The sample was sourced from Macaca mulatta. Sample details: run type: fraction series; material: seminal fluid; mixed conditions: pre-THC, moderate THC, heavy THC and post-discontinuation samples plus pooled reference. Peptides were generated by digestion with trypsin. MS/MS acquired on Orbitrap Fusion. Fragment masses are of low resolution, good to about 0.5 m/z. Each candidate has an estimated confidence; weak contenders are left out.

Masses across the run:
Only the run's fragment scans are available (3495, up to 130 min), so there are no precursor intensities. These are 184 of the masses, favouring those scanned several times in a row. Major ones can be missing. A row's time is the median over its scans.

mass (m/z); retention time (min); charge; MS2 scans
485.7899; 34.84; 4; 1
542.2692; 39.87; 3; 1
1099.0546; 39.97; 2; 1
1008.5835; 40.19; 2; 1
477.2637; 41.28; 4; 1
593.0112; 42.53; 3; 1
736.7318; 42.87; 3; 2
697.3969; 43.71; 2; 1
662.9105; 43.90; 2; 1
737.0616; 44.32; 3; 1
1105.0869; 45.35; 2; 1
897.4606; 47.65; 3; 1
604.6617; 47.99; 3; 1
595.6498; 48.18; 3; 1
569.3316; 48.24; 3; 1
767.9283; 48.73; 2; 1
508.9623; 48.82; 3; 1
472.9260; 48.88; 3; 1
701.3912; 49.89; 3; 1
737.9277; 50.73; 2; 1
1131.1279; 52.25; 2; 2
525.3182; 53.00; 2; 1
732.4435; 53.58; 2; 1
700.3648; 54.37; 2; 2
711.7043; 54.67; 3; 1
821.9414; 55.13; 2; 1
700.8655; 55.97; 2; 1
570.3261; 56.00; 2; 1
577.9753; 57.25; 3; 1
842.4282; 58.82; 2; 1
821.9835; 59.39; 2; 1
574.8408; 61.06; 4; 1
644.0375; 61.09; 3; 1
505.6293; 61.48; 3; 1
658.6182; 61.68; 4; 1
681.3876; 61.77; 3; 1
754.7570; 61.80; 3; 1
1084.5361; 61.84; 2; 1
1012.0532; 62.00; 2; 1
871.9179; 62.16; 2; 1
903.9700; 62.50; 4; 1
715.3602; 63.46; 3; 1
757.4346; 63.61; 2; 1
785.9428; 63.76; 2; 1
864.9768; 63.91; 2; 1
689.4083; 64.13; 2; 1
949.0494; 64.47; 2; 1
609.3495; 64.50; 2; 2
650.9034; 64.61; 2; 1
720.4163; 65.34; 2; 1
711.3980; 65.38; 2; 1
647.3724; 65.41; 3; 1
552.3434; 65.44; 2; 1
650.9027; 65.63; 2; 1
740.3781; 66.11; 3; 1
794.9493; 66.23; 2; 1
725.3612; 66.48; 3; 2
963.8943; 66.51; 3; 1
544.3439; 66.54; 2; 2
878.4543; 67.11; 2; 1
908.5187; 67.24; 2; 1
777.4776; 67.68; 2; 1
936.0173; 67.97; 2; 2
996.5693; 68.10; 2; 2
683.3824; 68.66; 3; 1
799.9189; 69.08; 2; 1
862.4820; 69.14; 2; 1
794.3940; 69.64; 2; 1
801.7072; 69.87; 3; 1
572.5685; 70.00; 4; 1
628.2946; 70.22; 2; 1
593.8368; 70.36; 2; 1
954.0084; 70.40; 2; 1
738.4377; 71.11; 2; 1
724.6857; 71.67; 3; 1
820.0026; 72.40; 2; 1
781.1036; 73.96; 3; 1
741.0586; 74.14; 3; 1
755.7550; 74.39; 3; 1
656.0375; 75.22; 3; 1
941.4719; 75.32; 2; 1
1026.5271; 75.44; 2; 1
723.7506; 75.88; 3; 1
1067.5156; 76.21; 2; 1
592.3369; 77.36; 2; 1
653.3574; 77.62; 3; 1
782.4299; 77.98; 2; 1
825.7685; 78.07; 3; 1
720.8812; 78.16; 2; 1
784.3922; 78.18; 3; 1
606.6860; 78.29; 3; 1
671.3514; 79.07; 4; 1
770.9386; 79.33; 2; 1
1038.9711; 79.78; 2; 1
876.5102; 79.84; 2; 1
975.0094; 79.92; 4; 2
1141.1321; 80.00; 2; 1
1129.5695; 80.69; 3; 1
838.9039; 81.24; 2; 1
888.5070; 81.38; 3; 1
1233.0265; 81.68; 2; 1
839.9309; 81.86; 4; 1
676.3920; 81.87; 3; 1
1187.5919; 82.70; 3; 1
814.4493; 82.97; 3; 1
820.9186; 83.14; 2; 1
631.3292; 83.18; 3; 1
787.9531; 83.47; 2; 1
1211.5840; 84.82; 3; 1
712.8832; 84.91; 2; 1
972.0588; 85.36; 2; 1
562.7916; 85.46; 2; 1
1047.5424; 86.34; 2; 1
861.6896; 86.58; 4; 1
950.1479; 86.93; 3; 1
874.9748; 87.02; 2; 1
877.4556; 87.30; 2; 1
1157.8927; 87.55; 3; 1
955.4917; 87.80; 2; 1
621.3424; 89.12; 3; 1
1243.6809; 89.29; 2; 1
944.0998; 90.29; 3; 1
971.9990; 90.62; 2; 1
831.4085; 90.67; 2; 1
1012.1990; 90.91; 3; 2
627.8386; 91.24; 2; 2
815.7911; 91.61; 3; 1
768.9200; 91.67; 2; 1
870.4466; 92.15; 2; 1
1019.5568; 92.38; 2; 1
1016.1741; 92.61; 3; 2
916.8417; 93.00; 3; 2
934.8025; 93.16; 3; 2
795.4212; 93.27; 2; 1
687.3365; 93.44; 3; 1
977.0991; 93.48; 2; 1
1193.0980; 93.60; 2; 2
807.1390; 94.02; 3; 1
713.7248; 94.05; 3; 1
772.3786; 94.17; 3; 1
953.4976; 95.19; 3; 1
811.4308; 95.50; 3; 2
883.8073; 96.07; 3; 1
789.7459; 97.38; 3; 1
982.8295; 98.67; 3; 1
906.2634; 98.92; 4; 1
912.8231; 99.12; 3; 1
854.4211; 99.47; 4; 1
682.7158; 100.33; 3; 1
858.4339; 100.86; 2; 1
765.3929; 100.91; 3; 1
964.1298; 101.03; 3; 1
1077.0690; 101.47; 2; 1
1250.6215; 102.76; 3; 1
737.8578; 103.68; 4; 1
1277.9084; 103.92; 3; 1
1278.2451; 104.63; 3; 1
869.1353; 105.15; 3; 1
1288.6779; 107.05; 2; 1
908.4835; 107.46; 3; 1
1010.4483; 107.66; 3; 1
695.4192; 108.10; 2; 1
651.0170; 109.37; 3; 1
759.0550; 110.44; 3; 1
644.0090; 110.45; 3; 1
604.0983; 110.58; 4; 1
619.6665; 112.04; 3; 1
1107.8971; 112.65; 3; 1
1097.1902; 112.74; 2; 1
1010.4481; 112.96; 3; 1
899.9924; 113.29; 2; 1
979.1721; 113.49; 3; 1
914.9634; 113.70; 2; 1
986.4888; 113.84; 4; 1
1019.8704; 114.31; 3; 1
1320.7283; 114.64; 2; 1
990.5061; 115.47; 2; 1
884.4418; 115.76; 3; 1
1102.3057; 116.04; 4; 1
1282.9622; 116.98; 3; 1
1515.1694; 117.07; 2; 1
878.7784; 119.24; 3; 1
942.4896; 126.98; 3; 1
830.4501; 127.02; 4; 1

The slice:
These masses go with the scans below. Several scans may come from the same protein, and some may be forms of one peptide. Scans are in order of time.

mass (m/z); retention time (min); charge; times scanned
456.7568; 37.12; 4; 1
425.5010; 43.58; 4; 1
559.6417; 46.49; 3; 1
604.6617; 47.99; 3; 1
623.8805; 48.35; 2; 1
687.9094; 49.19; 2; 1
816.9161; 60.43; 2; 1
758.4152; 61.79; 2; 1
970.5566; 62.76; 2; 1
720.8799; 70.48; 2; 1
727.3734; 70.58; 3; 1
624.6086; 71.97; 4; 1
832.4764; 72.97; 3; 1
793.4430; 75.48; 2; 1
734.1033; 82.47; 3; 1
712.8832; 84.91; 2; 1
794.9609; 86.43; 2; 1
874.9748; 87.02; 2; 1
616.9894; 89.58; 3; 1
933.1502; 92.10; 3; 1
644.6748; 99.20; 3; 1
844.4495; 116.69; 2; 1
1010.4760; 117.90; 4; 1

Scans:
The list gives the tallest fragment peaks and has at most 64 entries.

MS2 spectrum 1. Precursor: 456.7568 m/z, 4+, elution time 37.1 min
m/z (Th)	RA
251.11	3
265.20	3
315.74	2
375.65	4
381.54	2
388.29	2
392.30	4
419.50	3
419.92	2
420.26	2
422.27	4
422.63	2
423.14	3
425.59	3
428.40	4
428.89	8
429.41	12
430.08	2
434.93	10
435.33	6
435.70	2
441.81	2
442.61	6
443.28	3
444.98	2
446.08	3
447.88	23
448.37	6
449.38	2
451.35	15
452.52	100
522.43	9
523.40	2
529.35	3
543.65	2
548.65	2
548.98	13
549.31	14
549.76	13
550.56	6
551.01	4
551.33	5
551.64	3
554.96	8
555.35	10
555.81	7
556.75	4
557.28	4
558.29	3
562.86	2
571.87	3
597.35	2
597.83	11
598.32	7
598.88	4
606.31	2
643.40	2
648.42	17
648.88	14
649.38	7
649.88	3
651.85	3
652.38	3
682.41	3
First choice: (tmtpro)-SHTNRLEC(cam)AK(tmtpro)
Chance of being right: 0.95
Other contenders: n/a
Source protein: Extracellular matrix protein 1 (ECM1, A0A5K1UPK1)
Labelled peaks: 451.35 [y1]; 522.43 [y2]; 682.41 [y3]; 597.83 [y7^2+]; 648.42 [y8^2+]; 392.30 [b1]; 529.35 [b2]; 434.93 [b8^3+]; 452.52 [p-H2O^4+]; 523.40 [y2 13C]

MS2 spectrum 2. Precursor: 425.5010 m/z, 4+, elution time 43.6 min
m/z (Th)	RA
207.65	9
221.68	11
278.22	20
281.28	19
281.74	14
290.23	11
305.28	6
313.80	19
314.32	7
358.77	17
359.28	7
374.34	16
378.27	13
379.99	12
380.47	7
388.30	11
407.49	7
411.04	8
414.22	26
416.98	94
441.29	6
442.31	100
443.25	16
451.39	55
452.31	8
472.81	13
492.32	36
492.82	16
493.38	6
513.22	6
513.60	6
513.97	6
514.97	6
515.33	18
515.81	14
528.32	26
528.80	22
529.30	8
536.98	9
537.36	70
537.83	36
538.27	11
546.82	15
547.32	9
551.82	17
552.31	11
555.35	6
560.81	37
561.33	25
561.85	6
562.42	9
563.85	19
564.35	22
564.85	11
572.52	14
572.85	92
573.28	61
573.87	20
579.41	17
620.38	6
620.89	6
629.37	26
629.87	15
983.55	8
First choice: (tmtpro)-HLAELN(deam)HQK(tmtpro)
Chance of being right: 0.98
Other contenders: n/a
Source protein: Prosaposin (EGK_19750, G7N278)
Labelled peaks: 451.39 [y1]; 579.41 [y2]; 290.23 [y2^2+]; 472.81 [y5^2+]; 537.36 [y6^2+]; 572.85 [y7^2+]; 629.37 [y8^2+]; 442.31 [b1]; 221.68 [b1^2+]; 555.35 [b2]; 313.80 [b3^2+]; 378.27 [b4^2+]; 983.55 [b6]; 492.32 [b6^2+]; 560.81 [b7^2+]; 620.38 [y8-H2O^2+]; 278.22 [b2^2+ or y4^3+]; 358.77 [y6^3+ or y3^2+]; 414.22 [a1 or y8-H2O^3+]; 443.25 [b1 13C]; 452.31 [y1 13C]

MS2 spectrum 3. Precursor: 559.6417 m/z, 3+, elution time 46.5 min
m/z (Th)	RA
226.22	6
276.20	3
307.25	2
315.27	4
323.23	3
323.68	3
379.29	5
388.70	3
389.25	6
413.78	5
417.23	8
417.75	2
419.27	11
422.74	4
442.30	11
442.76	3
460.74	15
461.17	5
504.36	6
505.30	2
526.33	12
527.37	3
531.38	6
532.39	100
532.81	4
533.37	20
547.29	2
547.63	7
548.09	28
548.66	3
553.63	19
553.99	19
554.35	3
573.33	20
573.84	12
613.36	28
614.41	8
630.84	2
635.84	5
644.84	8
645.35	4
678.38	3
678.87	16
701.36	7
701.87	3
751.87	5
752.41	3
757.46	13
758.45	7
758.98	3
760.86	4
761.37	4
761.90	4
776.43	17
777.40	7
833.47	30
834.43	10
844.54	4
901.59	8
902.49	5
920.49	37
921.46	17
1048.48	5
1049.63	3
First choice: (tmtpro)-NLPQSGYSHLTR
Chance of being right: 0.99
Other contenders: n/a
Source protein: Extracellular matrix protein 1 (ECM1, A0A5K1UPK1)
Labelled peaks: 276.20 [y2]; 389.25 [y3]; 526.33 [y4]; 613.36 [y5]; 776.43 [y6]; 388.70 [y6^2+]; 833.47 [y7]; 417.23 [y7^2+]; 920.49 [y8]; 460.74 [y8^2+]; 1048.48 [y9]; 573.33 [y10^2+]; 419.27 [b1]; 532.39 [b2]; 757.46 [b4]; 844.54 [b5]; 901.59 [b6]; 532.81 [b7^2+]; 644.84 [b9^2+]; 701.36 [b10^2+]; 442.30 [b6-H2O^2+]; 504.36 [a2]; 553.63 [p-H2O^3+]; 527.37 [y4 13C]; 614.41 [y5 13C]; 777.40 [y6 13C]; 834.43 [y7 13C]; 921.46 [y8 13C]; 1049.63 [y9 13C]

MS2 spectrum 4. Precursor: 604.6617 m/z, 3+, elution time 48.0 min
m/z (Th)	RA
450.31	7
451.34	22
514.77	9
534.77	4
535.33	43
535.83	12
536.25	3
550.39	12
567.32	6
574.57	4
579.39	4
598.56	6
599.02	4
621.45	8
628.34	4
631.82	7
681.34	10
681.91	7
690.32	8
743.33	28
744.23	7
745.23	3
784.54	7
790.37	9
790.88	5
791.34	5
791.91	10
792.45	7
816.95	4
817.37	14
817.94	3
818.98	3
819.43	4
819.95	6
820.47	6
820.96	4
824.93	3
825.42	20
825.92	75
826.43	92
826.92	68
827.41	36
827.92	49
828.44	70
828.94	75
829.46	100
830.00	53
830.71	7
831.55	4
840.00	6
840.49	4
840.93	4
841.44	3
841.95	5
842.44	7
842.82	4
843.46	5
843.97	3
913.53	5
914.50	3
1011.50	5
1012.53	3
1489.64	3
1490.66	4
First choice: (tmtpro)-YC(cam)DREYAVK(tmtpro)
Chance of being right: 0.90
Other contenders: n/a
Source protein: Extracellular matrix protein 1 (ECM1, A0A5K1UPK1)
Labelled peaks: 451.34 [y1]; 550.39 [y2]; 621.45 [y3]; 784.54 [y4]; 913.53 [y5]; 535.33 [y6^2+]; 628.34 [b2]; 743.33 [b3]; 450.31 [b4^2+]; 514.77 [b5^2+]; 631.82 [b7^2+]; 681.34 [b8^2+]; 1011.50 [b5-NH3]; 744.23 [b3 13C]; 914.50 [y5 13C]; 1012.53 [b5-NH3 13C]

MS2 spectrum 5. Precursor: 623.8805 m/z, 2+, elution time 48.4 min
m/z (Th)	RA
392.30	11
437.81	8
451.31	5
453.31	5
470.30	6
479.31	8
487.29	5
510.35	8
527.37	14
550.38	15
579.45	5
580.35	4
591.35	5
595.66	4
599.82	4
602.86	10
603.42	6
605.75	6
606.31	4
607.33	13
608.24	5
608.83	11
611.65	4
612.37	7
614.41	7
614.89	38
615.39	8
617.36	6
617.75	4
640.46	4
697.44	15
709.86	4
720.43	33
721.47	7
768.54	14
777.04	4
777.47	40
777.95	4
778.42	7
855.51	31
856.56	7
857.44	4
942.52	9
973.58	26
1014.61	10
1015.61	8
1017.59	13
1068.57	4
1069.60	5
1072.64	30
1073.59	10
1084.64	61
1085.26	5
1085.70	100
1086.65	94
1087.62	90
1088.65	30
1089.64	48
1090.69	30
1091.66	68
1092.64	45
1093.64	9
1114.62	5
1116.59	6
First choice: (tmtpro)-SSAGLGPVVR
Chance of being right: 0.99
Other contenders: n/a
Source protein: Insulin-like growth factor-binding protein 3 (IGFBP3, I0FH47)
Labelled peaks: 470.30 [y4]; 527.37 [y5]; 640.46 [y6]; 697.44 [y7]; 768.54 [y8]; 855.51 [y9]; 392.30 [b1]; 479.31 [b2]; 550.38 [b3]; 607.33 [b4]; 720.43 [b5]; 777.47 [b6]; 973.58 [b8]; 1072.64 [b9]; 453.31 [y4-NH3]; 510.35 [y5-NH3]; 451.31 [a2]; 579.45 [a4]; 614.89 [p-H2O^2+]; 608.24 [b4 13C]; 721.47 [b5 13C]; 1073.59 [b9 13C]

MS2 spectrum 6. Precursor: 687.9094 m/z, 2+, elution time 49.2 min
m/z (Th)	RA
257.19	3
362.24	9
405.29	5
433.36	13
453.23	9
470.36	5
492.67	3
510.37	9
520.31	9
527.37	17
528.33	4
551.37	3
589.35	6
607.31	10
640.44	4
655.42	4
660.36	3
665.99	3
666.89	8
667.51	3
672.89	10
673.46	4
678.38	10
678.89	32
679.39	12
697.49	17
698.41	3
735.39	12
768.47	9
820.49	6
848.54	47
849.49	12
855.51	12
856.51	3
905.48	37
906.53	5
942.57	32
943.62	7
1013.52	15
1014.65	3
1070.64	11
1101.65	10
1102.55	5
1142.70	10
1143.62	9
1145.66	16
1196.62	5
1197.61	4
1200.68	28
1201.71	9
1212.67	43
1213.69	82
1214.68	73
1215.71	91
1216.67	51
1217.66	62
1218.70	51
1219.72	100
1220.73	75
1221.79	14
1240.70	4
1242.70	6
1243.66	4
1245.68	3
Relative to scan 5, the neutral mass is about 128.06 Da heavier. Recurring here: scan 5's y4, y5, y6, y7, y8 and y9. Moved by the same mass: scan 5's b1 to 520.31 (b3 here), b2 to 607.31 (b4 here), b3 to 678.38 (b5 here), b4 to 735.39 (b6 here), b5 to 848.54 (b7 here).
First choice: (tmtpro)-GASSAGLGPVVR
Chance of being right: 0.99
Other contenders: n/a
Source protein: Insulin-like growth factor-binding protein 3 (IGFBP3, I0FH47)
Labelled peaks: 470.36 [y4]; 527.37 [y5]; 640.44 [y6]; 697.49 [y7]; 768.47 [y8]; 855.51 [y9]; 942.57 [y10]; 1013.52 [y11]; 362.24 [b1]; 433.36 [b2]; 520.31 [b3]; 607.31 [b4]; 678.38 [b5]; 735.39 [b6]; 848.54 [b7]; 905.48 [b8]; 1101.65 [b10]; 1200.68 [b11]; 257.19 [y2-NH3]; 453.23 [y4-NH3]; 510.37 [y5-NH3]; 589.35 [b4-H2O]; 660.36 [b5-H2O]; 405.29 [a2]; 820.49 [a7]; 678.89 [p-H2O^2+]; 528.33 [y5 13C]; 698.41 [y7 13C]; 849.49 [b7 13C]; 856.51 [y9 13C]; 906.53 [b8 13C]; 943.62 [y10 13C]; 1014.65 [y11 13C]; 1102.55 [b10 13C]; 1201.71 [b11 13C]

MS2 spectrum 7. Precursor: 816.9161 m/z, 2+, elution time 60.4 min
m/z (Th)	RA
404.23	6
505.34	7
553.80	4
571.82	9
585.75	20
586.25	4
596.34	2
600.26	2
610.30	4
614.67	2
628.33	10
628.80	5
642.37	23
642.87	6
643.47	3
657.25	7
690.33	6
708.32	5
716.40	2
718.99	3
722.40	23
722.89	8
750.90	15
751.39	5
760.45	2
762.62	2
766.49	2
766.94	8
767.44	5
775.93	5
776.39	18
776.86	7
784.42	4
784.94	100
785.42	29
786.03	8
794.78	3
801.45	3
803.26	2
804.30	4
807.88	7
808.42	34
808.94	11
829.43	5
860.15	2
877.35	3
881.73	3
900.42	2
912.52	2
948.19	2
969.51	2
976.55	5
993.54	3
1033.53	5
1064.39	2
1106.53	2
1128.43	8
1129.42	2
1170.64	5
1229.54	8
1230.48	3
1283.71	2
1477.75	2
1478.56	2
First choice: (tmtpro)-VTPNLM(ox)GHLC(cam)GN
Chance of being right: 0.99
Other contenders: n/a
Source protein: Extracellular matrix protein 1 (ECM1, A0A5K1UPK1)
Labelled peaks: 600.26 [y5]; 657.25 [y6]; 804.30 [y7]; 1128.43 [y10]; 1229.54 [y11]; 404.23 [b1]; 505.34 [b2]; 716.40 [b4]; 829.43 [b5]; 976.55 [b6]; 1033.53 [b7]; 1170.64 [b8]; 585.75 [b8^2+]; 1283.71 [b9]; 642.37 [b9^2+]; 722.40 [b10^2+]; 750.90 [b11^2+]; 900.42 [y8-NH3]; 801.45 [a5]; 807.88 [p-H2O^2+]; 1129.42 [y10 13C]; 1230.48 [y11 13C]

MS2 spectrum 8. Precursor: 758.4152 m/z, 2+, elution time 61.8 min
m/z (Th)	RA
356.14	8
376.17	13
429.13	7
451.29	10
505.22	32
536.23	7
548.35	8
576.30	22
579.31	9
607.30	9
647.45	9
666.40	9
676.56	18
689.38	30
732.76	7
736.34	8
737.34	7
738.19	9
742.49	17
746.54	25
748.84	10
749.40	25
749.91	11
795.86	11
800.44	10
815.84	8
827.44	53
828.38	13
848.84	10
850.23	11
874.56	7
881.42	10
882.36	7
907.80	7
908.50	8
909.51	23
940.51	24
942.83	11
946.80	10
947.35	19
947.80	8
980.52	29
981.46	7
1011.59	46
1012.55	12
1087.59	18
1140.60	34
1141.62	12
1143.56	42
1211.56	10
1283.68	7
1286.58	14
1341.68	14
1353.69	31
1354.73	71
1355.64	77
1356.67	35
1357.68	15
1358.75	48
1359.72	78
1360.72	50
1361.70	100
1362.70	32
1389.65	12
First choice: (tmtpro)-AEAIGYAYPTR
Chance of being right: 0.99
Other contenders: n/a
Source protein: Chromosome 20 C16orf89 homolog (C20H16orf89, A0A5F7Z7T4)
Labelled peaks: 536.23 [y4]; 607.30 [y5]; 827.44 [y7]; 940.51 [y8]; 1011.59 [y9]; 1140.60 [y10]; 376.17 [b1]; 505.22 [b2]; 576.30 [b3]; 689.38 [b4]; 746.54 [b5]; 909.51 [b6]; 980.52 [b7]; 1143.56 [b8]; 1341.68 [b10]; 356.14 [y3-NH3]; 548.35 [a3]; 749.40 [p-H2O^2+]; 828.38 [y7 13C]; 981.46 [b7 13C]; 1012.55 [y9 13C]; 1141.62 [y10 13C]

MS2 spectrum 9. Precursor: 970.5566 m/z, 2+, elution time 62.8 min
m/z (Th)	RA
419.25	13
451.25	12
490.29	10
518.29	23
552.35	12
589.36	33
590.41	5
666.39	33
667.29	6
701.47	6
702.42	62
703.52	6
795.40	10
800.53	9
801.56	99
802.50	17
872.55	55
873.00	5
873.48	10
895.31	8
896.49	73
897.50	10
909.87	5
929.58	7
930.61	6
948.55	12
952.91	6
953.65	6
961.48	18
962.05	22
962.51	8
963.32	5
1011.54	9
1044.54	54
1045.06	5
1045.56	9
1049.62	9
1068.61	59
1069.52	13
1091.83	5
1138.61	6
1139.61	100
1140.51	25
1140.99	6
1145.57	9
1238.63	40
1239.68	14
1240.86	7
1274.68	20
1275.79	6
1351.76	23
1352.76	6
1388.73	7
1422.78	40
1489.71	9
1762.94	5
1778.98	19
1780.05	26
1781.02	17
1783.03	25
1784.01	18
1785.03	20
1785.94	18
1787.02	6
First choice: (tmtpro)-NVALVAGDTENTK(tmtpro)
Chance of being right: 0.99
Other contenders: n/a
Source protein: Extracellular matrix protein 1 (ECM1, A0A5K1UPK1)
Labelled peaks: 451.25 [y1]; 552.35 [y2]; 666.39 [y3]; 795.40 [y4]; 896.49 [y5]; 1011.54 [y6]; 1068.61 [y7]; 1139.61 [y8]; 1238.63 [y9]; 1351.76 [y10]; 1422.78 [y11]; 419.25 [b1]; 518.29 [b2]; 589.36 [b3]; 702.42 [b4]; 801.56 [b5]; 872.55 [b6]; 929.58 [b7]; 1044.54 [b8]; 1145.57 [b9]; 1274.68 [b10]; 1388.73 [b11]; 1489.71 [b12]; 490.29 [a2]; 961.48 [p-H2O^2+]; 590.41 [b3 13C]; 667.29 [y3 13C]; 703.52 [b4 13C]; 802.50 [b5 13C]; 897.50 [y5 13C]; 1069.52 [y7 13C]; 1140.51 [y8 13C]; 1239.68 [y9 13C]; 1275.79 [b10 13C]; 1352.76 [y10 13C]

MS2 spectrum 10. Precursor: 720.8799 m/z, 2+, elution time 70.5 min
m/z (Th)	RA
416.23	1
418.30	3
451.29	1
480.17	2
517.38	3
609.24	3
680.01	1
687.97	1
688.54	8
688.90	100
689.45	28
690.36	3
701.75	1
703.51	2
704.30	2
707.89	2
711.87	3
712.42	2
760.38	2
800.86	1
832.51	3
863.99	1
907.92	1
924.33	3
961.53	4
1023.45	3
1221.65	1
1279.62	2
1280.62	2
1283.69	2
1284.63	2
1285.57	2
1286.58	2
First choice: (tmtpro)-LVWEEAM(ox)SR
Chance of being right: 0.90
Other contenders: n/a
Source protein: Extracellular matrix protein 1 (ECM1, A0A5K1UPK1)
Labelled peaks: 609.24 [y5]; 924.33 [y7]; 1023.45 [y8]; 418.30 [b1]; 517.38 [b2]; 703.51 [b3]; 832.51 [b4]; 961.53 [b5]; 711.87 [p-H2O^2+]

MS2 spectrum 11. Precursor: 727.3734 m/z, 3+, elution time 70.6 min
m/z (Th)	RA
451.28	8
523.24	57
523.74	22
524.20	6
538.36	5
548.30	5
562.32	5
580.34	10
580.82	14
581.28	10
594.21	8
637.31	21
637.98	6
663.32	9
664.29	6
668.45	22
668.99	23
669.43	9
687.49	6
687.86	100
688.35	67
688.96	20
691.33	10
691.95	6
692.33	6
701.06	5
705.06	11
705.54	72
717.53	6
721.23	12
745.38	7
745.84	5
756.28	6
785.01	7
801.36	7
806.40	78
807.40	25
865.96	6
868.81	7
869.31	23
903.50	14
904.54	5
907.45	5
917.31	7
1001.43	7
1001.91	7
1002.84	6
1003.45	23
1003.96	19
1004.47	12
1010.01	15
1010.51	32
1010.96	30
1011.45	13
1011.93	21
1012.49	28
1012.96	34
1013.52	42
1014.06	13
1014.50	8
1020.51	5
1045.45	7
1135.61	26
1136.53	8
First choice: (tmtpro)-AWEDTLDK(tmtpro)YC(cam)DR
Chance of being right: 0.99
Other contenders: n/a
Source protein: Extracellular matrix protein 1 (ECM1, A0A5K1UPK1)
Labelled peaks: 1045.45 [y5]; 523.24 [y5^2+]; 580.82 [y6^2+]; 637.31 [y7^2+]; 687.86 [y8^2+]; 745.38 [y9^2+]; 562.32 [b2]; 691.33 [b3]; 806.40 [b4]; 907.45 [b5]; 1020.51 [b6]; 1135.61 [b7]; 865.96 [b9^2+]; 1003.45 [b11^2+]; 663.32 [a3]; 807.40 [b4 13C]; 1136.53 [b7 13C]

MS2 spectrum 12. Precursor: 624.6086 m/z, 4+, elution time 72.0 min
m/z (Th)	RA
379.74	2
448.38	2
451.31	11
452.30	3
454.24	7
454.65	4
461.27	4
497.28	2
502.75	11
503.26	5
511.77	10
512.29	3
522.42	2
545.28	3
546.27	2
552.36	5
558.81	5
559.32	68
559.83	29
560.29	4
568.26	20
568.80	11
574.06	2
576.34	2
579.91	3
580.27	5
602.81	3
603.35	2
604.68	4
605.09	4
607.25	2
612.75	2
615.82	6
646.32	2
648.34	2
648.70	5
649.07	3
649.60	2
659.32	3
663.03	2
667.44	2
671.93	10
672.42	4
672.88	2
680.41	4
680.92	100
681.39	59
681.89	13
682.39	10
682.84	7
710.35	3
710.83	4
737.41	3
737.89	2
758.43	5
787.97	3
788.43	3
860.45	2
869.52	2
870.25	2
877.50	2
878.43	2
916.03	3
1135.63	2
First choice: (tmtpro)-EPQVYTLPPSREELTK(tmtpro)
Chance of being right: 0.99
Other contenders: n/a
Source protein: IGHG1*03 (IGHG1, A0AA48P936)
Labelled peaks: 451.31 [y1]; 552.36 [y2]; 680.92 [y9^2+]; 737.41 [y10^2+]; 787.97 [y11^2+]; 659.32 [b3]; 758.43 [b4]; 511.77 [b6^2+]; 1135.63 [b7]; 568.80 [b7^2+]; 916.03 [b13^2+]; 671.93 [y9-H2O^2+]; 503.26 [a2]; 452.30 [y1 13C]

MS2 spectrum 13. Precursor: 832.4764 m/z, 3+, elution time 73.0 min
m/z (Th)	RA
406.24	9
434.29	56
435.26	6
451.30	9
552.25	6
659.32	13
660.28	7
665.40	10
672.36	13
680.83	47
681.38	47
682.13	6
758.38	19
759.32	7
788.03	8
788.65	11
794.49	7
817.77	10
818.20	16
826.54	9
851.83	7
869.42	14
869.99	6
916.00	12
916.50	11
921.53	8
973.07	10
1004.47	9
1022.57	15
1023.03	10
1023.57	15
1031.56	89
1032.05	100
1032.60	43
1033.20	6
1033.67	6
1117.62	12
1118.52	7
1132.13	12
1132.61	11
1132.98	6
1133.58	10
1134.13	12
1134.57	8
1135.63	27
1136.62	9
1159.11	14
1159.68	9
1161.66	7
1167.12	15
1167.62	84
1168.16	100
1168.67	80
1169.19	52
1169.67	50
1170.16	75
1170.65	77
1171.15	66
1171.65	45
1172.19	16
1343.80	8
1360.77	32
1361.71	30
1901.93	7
The same neutral mass as scan 12, in a different charge state. Recurring here: scan 12's b3, b4, b7, b13^2+, y1, y2, y9^2+ and y11^2+.
First choice: (tmtpro)-EPQVYTLPPSREELTK(tmtpro)
Chance of being right: 0.99
Other contenders: n/a
Source protein: IGHG1*03 (IGHG1, A0AA48P936)
Labelled peaks: 451.30 [y1]; 552.25 [y2]; 794.49 [y4]; 1360.77 [y9]; 681.38 [y9^2+]; 788.03 [y11^2+]; 869.42 [y12^2+]; 1032.05 [y15^2+]; 434.29 [b1]; 659.32 [b3]; 758.38 [b4]; 921.53 [b5]; 1022.57 [b6]; 1135.63 [b7]; 851.83 [b12^2+]; 916.00 [b13^2+]; 1023.03 [b15^2+]; 1343.80 [y9-NH3]; 1004.47 [b6-H2O]; 1117.62 [b7-H2O]; 406.24 [a1]; 665.40 [y3 or b9^2+]; 672.36 [y9-NH3^2+ or y9-H2O^2+]; 826.54 [p-H2O^3+]; 435.26 [b1 13C]; 660.28 [b3 13C]; 759.32 [b4 13C]; 1136.62 [b7 13C]; 1361.71 [y9 13C]

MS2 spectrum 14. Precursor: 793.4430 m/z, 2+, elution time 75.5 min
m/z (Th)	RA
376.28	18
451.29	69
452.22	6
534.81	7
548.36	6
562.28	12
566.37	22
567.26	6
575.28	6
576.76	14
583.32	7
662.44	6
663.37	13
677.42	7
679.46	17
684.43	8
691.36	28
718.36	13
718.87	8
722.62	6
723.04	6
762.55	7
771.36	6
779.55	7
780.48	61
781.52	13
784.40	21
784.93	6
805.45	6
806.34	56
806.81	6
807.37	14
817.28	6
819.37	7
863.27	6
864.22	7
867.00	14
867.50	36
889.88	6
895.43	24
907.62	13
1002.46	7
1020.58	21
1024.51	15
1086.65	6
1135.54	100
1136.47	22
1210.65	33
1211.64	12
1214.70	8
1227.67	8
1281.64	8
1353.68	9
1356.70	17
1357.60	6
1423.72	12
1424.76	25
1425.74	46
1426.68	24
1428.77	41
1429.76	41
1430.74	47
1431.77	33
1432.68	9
Relative to scan 11, the neutral mass is about 594.23 Da lighter. Shared peaks include that scan's b2, b3, b4, b6 and b7. Shifted by that mass: scan 11's y5 to 451.29 (y1 here).
First choice: (tmtpro)-AWEDTLDK(tmtpro)
Chance of being right: 0.99
Other contenders: n/a
Source protein: Extracellular matrix protein 1 (ECM1, A0A5K1UPK1)
Labelled peaks: 451.29 [y1]; 566.37 [y2]; 679.46 [y3]; 780.48 [y4]; 895.43 [y5]; 1024.51 [y6]; 1210.65 [y7]; 376.28 [b1]; 562.28 [b2]; 691.36 [b3]; 806.34 [b4]; 1020.58 [b6]; 1135.54 [b7]; 548.36 [y2-H2O]; 662.44 [y3-NH3]; 762.55 [y4-H2O]; 1002.46 [b6-H2O]; 663.37 [a3]; 784.40 [p-H2O^2+]; 452.22 [y1 13C]; 567.26 [y2 13C]; 781.52 [y4 13C]; 1136.47 [b7 13C]; 1211.64 [y7 13C]

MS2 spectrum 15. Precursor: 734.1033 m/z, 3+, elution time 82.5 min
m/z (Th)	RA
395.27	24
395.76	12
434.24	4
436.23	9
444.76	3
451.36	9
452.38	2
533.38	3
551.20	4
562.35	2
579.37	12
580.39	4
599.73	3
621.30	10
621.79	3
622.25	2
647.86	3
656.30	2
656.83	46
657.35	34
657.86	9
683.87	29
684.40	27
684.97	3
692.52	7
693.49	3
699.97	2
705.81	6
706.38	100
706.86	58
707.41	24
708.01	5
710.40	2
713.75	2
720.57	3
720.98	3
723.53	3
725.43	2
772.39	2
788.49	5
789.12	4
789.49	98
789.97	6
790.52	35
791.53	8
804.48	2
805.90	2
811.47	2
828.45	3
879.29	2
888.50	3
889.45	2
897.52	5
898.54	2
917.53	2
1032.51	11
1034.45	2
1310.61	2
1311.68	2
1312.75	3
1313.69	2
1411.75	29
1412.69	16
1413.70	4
First choice: (tmtpro)-EVGPPLSQEAVPLQK(tmtpro)
Chance of being right: 0.99
Other contenders: n/a
Source protein: Extracellular matrix protein 1 (ECM1, A0A5K1UPK1)
Labelled peaks: 451.36 [y1]; 579.37 [y2]; 692.52 [y3]; 789.49 [y4]; 395.27 [y4^2+]; 888.50 [y5]; 444.76 [y5^2+]; 805.90 [y12^2+]; 533.38 [b2]; 897.52 [b6]; 621.30 [b9^2+]; 1312.75 [b10]; 656.83 [b10^2+]; 1411.75 [b11]; 706.38 [b11^2+]; 811.47 [b13^2+]; 647.86 [b10-H2O^2+]; 452.38 [y1 13C]; 580.39 [y2 13C]; 693.49 [y3 13C]; 889.45 [y5 13C]; 898.54 [b6 13C]; 1313.69 [b10 13C]; 1412.69 [b11 13C]

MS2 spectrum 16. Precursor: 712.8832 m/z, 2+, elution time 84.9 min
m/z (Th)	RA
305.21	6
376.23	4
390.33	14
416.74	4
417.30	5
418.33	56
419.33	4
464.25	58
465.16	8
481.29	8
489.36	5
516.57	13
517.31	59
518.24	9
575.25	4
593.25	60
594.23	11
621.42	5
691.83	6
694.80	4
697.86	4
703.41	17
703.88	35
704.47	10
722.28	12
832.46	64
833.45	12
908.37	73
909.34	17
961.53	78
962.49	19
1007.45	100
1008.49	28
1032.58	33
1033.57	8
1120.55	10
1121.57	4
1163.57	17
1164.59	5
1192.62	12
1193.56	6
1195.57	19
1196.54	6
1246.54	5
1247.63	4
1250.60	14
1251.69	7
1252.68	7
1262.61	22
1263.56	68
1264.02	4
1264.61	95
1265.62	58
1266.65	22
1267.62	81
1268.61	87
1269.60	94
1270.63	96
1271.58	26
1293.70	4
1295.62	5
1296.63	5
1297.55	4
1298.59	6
Relative to scan 10, the neutral mass is about 15.99 Da lighter. Shared peaks include scan 10's b1, b2, b3, b4 and b5. Moved by the same mass: that scan's y5 to 593.25, y7 to 908.37, y8 to 1007.45.
First choice: (tmtpro)-LVWEEAMSR
Chance of being right: 0.99
Other contenders: n/a
Source protein: Extracellular matrix protein 1 (ECM1, A0A5K1UPK1)
Labelled peaks: 464.25 [y4]; 593.25 [y5]; 722.28 [y6]; 908.37 [y7]; 1007.45 [y8]; 418.33 [b1]; 517.31 [b2]; 703.41 [b3]; 832.46 [b4]; 961.53 [b5]; 1032.58 [b6]; 1163.57 [b7]; 1250.60 [b8]; 376.23 [y3-NH3]; 575.25 [y5-H2O]; 390.33 [a1]; 489.36 [a2]; 703.88 [p-H2O^2+]; 419.33 [b1 13C]; 465.16 [y4 13C]; 518.24 [b2 13C]; 594.23 [y5 13C]; 833.45 [b4 13C]; 909.34 [y7 13C]; 962.49 [b5 13C]; 1008.49 [y8 13C]; 1033.57 [b6 13C]; 1164.59 [b7 13C]; 1251.69 [b8 13C]

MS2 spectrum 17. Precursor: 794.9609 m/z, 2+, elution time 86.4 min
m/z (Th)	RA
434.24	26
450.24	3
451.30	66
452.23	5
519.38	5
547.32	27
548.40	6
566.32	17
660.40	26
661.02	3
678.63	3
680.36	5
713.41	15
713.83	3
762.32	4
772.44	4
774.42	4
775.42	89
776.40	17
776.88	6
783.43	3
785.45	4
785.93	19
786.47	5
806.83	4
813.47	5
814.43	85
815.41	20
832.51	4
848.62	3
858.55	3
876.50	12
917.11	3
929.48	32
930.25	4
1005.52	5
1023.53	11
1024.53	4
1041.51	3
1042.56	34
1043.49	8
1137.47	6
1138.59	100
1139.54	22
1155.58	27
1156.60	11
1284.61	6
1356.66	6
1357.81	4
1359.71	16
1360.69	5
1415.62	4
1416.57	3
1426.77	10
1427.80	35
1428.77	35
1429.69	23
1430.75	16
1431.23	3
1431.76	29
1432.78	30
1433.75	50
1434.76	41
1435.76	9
First choice: (tmtpro)-EILDTFDK(tmtpro)
Chance of being right: 0.99
Other contenders: n/a
Source protein: Prosaposin (EGK_19750, G7N278)
Labelled peaks: 451.30 [y1]; 566.32 [y2]; 713.41 [y3]; 814.43 [y4]; 929.48 [y5]; 1042.56 [y6]; 1155.58 [y7]; 434.24 [b1]; 547.32 [b2]; 660.40 [b3]; 775.42 [b4]; 876.50 [b5]; 1023.53 [b6]; 1138.59 [b7]; 858.55 [b5-H2O]; 1005.52 [b6-H2O]; 519.38 [a2]; 785.93 [p-H2O^2+]; 452.23 [y1 13C]; 776.40 [b4 13C]; 815.41 [y4 13C]; 1043.49 [y6 13C]; 1139.54 [b7 13C]; 1156.60 [y7 13C]

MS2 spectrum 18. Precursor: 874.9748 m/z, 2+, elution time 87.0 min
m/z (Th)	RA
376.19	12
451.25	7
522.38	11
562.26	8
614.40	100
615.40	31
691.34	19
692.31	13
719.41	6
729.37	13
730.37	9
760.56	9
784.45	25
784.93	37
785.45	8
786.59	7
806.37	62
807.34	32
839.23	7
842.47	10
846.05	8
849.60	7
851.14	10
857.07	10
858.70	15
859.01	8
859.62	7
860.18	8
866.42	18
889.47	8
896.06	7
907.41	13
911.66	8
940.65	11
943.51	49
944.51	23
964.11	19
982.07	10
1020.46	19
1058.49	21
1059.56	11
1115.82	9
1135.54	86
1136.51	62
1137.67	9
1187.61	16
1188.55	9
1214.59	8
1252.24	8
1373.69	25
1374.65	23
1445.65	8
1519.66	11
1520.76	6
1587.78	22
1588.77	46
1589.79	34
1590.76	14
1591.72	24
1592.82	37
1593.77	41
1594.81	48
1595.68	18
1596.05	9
Compared with scan 14, this peptide measures about 163.06 Da heavier. Shared peaks include scan 14's b1, b2, b3, b4, b6 and b7. Moved by the same mass: that scan's y1 to 614.40 (y2 here), y2 to 729.37 (y3 here), y3 to 842.47 (y4 here), y4 to 943.51 (y5 here), y5 to 1058.49 (y6 here).
First choice: (tmtpro)-AWEDTLDK(tmtpro)Y
Chance of being right: 0.99
Other contenders: n/a
Source protein: Extracellular matrix protein 1 (ECM1, A0A5K1UPK1)
Labelled peaks: 614.40 [y2]; 729.37 [y3]; 842.47 [y4]; 943.51 [y5]; 1058.49 [y6]; 1187.61 [y7]; 1373.69 [y8]; 376.19 [b1]; 562.26 [b2]; 691.34 [b3]; 806.37 [b4]; 907.41 [b5]; 1020.46 [b6]; 1135.54 [b7]; 784.93 [b8^2+]; 889.47 [b5-H2O]; 615.40 [y2 13C]; 807.34 [b4 13C]; 944.51 [y5 13C]; 1059.56 [y6 13C]; 1136.51 [b7 13C]; 1188.55 [y7 13C]; 1374.65 [y8 13C]

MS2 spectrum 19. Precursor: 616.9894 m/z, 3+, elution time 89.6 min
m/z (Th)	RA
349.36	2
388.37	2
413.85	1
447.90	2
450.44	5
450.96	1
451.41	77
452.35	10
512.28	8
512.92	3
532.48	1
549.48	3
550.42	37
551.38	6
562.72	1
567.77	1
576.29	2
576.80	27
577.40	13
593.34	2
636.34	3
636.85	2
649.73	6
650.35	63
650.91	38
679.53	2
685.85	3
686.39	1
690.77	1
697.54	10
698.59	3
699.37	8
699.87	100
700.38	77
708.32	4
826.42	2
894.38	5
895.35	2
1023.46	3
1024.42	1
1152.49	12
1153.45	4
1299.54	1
First choice: (tmtpro)-C(cam)GADWEEFVK(tmtpro)
Chance of being right: 0.99
Other contenders: n/a
Source protein: Sugar phosphate phosphatase (ARMT1, F7H620)
Labelled peaks: 451.41 [y1]; 550.42 [y2]; 697.54 [y3]; 826.42 [y4]; 593.34 [b3]; 708.32 [b4]; 894.38 [b5]; 447.90 [b5^2+]; 1023.46 [b6]; 512.28 [b6^2+]; 1152.49 [b7]; 576.80 [b7^2+]; 1299.54 [b8]; 650.35 [b8^2+]; 699.87 [b9^2+]; 452.35 [y1 13C]; 551.38 [y2 13C]; 698.59 [y3 13C]; 895.35 [b5 13C]; 1024.42 [b6 13C]; 1153.45 [b7 13C]

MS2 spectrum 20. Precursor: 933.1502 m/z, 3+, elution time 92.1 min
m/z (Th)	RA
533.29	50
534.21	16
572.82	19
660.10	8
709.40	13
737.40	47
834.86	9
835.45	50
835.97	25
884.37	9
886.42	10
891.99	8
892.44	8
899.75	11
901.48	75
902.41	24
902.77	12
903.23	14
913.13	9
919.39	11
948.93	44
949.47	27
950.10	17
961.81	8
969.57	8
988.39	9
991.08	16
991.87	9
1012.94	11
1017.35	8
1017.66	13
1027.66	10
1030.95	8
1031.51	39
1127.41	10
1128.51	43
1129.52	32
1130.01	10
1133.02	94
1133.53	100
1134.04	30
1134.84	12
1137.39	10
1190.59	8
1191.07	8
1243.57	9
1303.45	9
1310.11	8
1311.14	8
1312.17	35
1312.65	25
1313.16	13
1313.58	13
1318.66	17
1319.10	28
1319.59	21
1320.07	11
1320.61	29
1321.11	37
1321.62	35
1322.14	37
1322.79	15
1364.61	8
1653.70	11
First choice: (tmtpro)-LDGFPPGRPSPEN(deam)LNQIC(cam)LPDR
Chance of being right: 0.95
Other contenders: n/a
Source protein: Extracellular matrix protein 1 (ECM1, A0A5K1UPK1)
Labelled peaks: 660.10 [y5]; 901.48 [y7]; 1128.51 [y9]; 1243.57 [y10]; 1653.70 [y14]; 1031.51 [y18^2+]; 1133.53 [y20^2+]; 1190.59 [y21^2+]; 533.29 [b2]; 737.40 [b4]; 988.39 [b7]; 572.82 [b8^2+]; 835.45 [b13^2+]; 891.99 [b14^2+]; 948.93 [b15^2+]; 1012.94 [b16^2+]; 1312.17 [b21^2+]; 884.37 [y7-NH3]; 709.40 [a4]; 534.21 [b2 13C]; 902.41 [y7 13C]; 1129.52 [y9 13C]

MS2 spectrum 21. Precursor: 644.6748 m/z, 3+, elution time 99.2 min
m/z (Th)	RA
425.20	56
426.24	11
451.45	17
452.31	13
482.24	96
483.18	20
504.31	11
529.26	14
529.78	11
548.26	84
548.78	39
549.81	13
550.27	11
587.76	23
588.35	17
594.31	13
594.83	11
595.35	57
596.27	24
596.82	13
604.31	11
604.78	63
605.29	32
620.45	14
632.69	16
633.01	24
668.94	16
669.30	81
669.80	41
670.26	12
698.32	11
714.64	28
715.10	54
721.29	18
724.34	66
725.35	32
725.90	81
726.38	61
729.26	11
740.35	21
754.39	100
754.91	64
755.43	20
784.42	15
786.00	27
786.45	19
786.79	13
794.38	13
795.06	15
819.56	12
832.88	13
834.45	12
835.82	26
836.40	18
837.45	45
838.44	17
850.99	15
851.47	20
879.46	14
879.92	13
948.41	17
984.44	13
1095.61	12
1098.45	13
First choice: (tmtpro)-Q(deam)GETLNFLEIGYSR
Chance of being right: 0.98
Other contenders: n/a
Source protein: Extracellular matrix protein 1 (ECM1, A0A5K1UPK1)
Labelled peaks: 425.20 [y3]; 482.24 [y4]; 595.35 [y5]; 724.34 [y6]; 837.45 [y7]; 984.44 [y8]; 550.27 [y9^2+]; 834.45 [b5]; 948.41 [b6]; 1095.61 [b7]; 548.26 [b7^2+]; 604.78 [b8^2+]; 669.30 [b9^2+]; 725.90 [b10^2+]; 754.39 [b11^2+]; 879.46 [b13^2+]; 721.29 [b4 or y12^2+]; 426.24 [y3 13C]; 483.18 [y4 13C]; 596.27 [y5 13C]; 725.35 [y6 13C]; 838.44 [y7 13C]

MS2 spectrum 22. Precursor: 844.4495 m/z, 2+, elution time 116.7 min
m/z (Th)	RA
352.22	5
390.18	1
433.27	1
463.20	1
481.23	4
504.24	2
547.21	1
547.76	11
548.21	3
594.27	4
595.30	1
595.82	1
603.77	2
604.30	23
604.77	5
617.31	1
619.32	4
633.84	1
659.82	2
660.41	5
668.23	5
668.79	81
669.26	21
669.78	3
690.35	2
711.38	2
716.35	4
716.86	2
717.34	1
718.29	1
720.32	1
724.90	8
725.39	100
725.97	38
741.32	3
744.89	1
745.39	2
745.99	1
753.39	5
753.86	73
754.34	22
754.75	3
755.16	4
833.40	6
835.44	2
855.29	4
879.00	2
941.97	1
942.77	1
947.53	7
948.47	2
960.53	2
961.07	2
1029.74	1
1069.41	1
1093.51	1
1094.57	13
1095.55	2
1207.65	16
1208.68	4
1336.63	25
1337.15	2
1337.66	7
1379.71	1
First choice: (tmtpro)-QGETLNFLEIGY
Chance of being right: 0.90
Other contenders: n/a
Source protein: Extracellular matrix protein 1 (ECM1, A0A5K1UPK1)
Labelled peaks: 352.22 [y3]; 481.23 [y4]; 594.27 [y5]; 741.32 [y6]; 855.29 [y7]; 619.32 [b3]; 833.40 [b5]; 947.53 [b6]; 1094.57 [b7]; 1207.65 [b8]; 1336.63 [b9]; 835.44 [p-H2O^2+]; 595.30 [y5 13C]; 948.47 [b6 13C]; 1095.55 [b7 13C]; 1208.68 [b8 13C]

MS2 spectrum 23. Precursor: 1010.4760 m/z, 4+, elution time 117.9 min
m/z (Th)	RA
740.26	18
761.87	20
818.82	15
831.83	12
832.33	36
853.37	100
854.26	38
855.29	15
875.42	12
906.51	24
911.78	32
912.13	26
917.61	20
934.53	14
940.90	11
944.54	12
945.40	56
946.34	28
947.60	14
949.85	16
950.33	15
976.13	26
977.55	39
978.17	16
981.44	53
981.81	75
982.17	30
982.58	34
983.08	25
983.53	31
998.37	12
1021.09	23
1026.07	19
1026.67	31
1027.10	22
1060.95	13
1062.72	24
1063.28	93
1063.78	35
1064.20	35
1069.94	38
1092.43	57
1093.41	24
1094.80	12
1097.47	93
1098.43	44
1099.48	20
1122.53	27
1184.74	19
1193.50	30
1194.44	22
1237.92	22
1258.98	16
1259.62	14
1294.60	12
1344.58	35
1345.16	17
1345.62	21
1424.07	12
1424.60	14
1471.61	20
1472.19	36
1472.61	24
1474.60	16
First choice: (tmtpro)-C(cam)C(cam)DLPFPEQAC(cam)C(cam)AEEEK(tmtpro)LTFIN(deam)DLC(cam)GPR
Chance of being right: 0.85
Other contenders: n/a
Source protein: Extracellular matrix protein 1 (ECM1, A0A5K1UPK1)
Labelled peaks: 832.33 [y7]; 945.40 [y8]; 1092.43 [y9]; 1193.50 [y10]; 934.53 [y13^2+]; 1063.78 [y15^2+]; 1258.98 [y18^2+]; 1294.60 [y19^2+]; 1471.61 [y22^2+]; 981.81 [y22^3+]; 740.26 [b3]; 853.37 [b4]; 950.33 [b5]; 1097.47 [b6]; 1424.07 [b18^2+]; 854.26 [b4 13C]; 946.34 [y8 13C]; 1093.41 [y9 13C]; 1098.43 [b6 13C]

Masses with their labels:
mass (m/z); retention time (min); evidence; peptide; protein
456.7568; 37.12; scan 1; (tmtpro)-SHTNRLEC(cam)AK(tmtpro); ECM1
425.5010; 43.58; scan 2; (tmtpro)-HLAELN(deam)HQK(tmtpro); Prosaposin (G7N278)
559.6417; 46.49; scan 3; (tmtpro)-NLPQSGYSHLTR; ECM1
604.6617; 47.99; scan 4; (tmtpro)-YC(cam)DREYAVK(tmtpro); ECM1
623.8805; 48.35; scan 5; (tmtpro)-SSAGLGPVVR; IGFBP3
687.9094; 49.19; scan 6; (tmtpro)-GASSAGLGPVVR; IGFBP3
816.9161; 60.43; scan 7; (tmtpro)-VTPNLM(ox)GHLC(cam)GN; ECM1
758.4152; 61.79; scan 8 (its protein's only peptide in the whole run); (tmtpro)-AEAIGYAYPTR; C20H16orf89 (rests on one peptide)
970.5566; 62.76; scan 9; (tmtpro)-NVALVAGDTENTK(tmtpro); ECM1
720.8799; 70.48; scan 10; (tmtpro)-LVWEEAM(ox)SR; ECM1
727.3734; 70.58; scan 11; (tmtpro)-AWEDTLDK(tmtpro)YC(cam)DR; ECM1
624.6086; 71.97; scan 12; (tmtpro)-EPQVYTLPPSREELTK(tmtpro); IGHG1
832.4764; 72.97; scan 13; (tmtpro)-EPQVYTLPPSREELTK(tmtpro); IGHG1
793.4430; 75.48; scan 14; (tmtpro)-AWEDTLDK(tmtpro); ECM1
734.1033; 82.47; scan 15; (tmtpro)-EVGPPLSQEAVPLQK(tmtpro); ECM1
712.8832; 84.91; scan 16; (tmtpro)-LVWEEAMSR; ECM1
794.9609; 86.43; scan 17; (tmtpro)-EILDTFDK(tmtpro); Prosaposin (G7N278)
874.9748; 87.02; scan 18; (tmtpro)-AWEDTLDK(tmtpro)Y; ECM1
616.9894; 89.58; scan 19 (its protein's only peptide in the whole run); (tmtpro)-C(cam)GADWEEFVK(tmtpro); ARMT1 (rests on one peptide)
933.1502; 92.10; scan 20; (tmtpro)-LDGFPPGRPSPEN(deam)LNQIC(cam)LPDR; ECM1
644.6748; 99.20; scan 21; (tmtpro)-Q(deam)GETLNFLEIGYSR; ECM1
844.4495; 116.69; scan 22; (tmtpro)-QGETLNFLEIGY; ECM1
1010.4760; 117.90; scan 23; (tmtpro)-C(cam)C(cam)DLPFPEQAC(cam)C(cam)AEEEK(tmtpro)LTFIN(deam)DLC(cam)GPR; ECM1

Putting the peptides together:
- Scans 1, 3, 4, 7, 9, 10, 11, 14, 15, 16, 18, 20, 21, 22 and 23: 14 peptides of Extracellular matrix protein 1 (ECM1, A0A5K1UPK1). These scans cover residues 128-142, 191-212, 221-246, 252-270, 388-404, 444-455, 476-503 and 533-545 of its 567 residues.
- Scans 2 and 17: 2 peptides of Prosaposin (EGK_19750, G7N278). These scans cover residues 144-152 and 337-344 of its 562 residues.
- Scans 5 and 6: 2 peptides of Insulin-like growth factor-binding protein 3 (IGFBP3, I0FH47). These scans cover residues 28-39 of its 291 residues.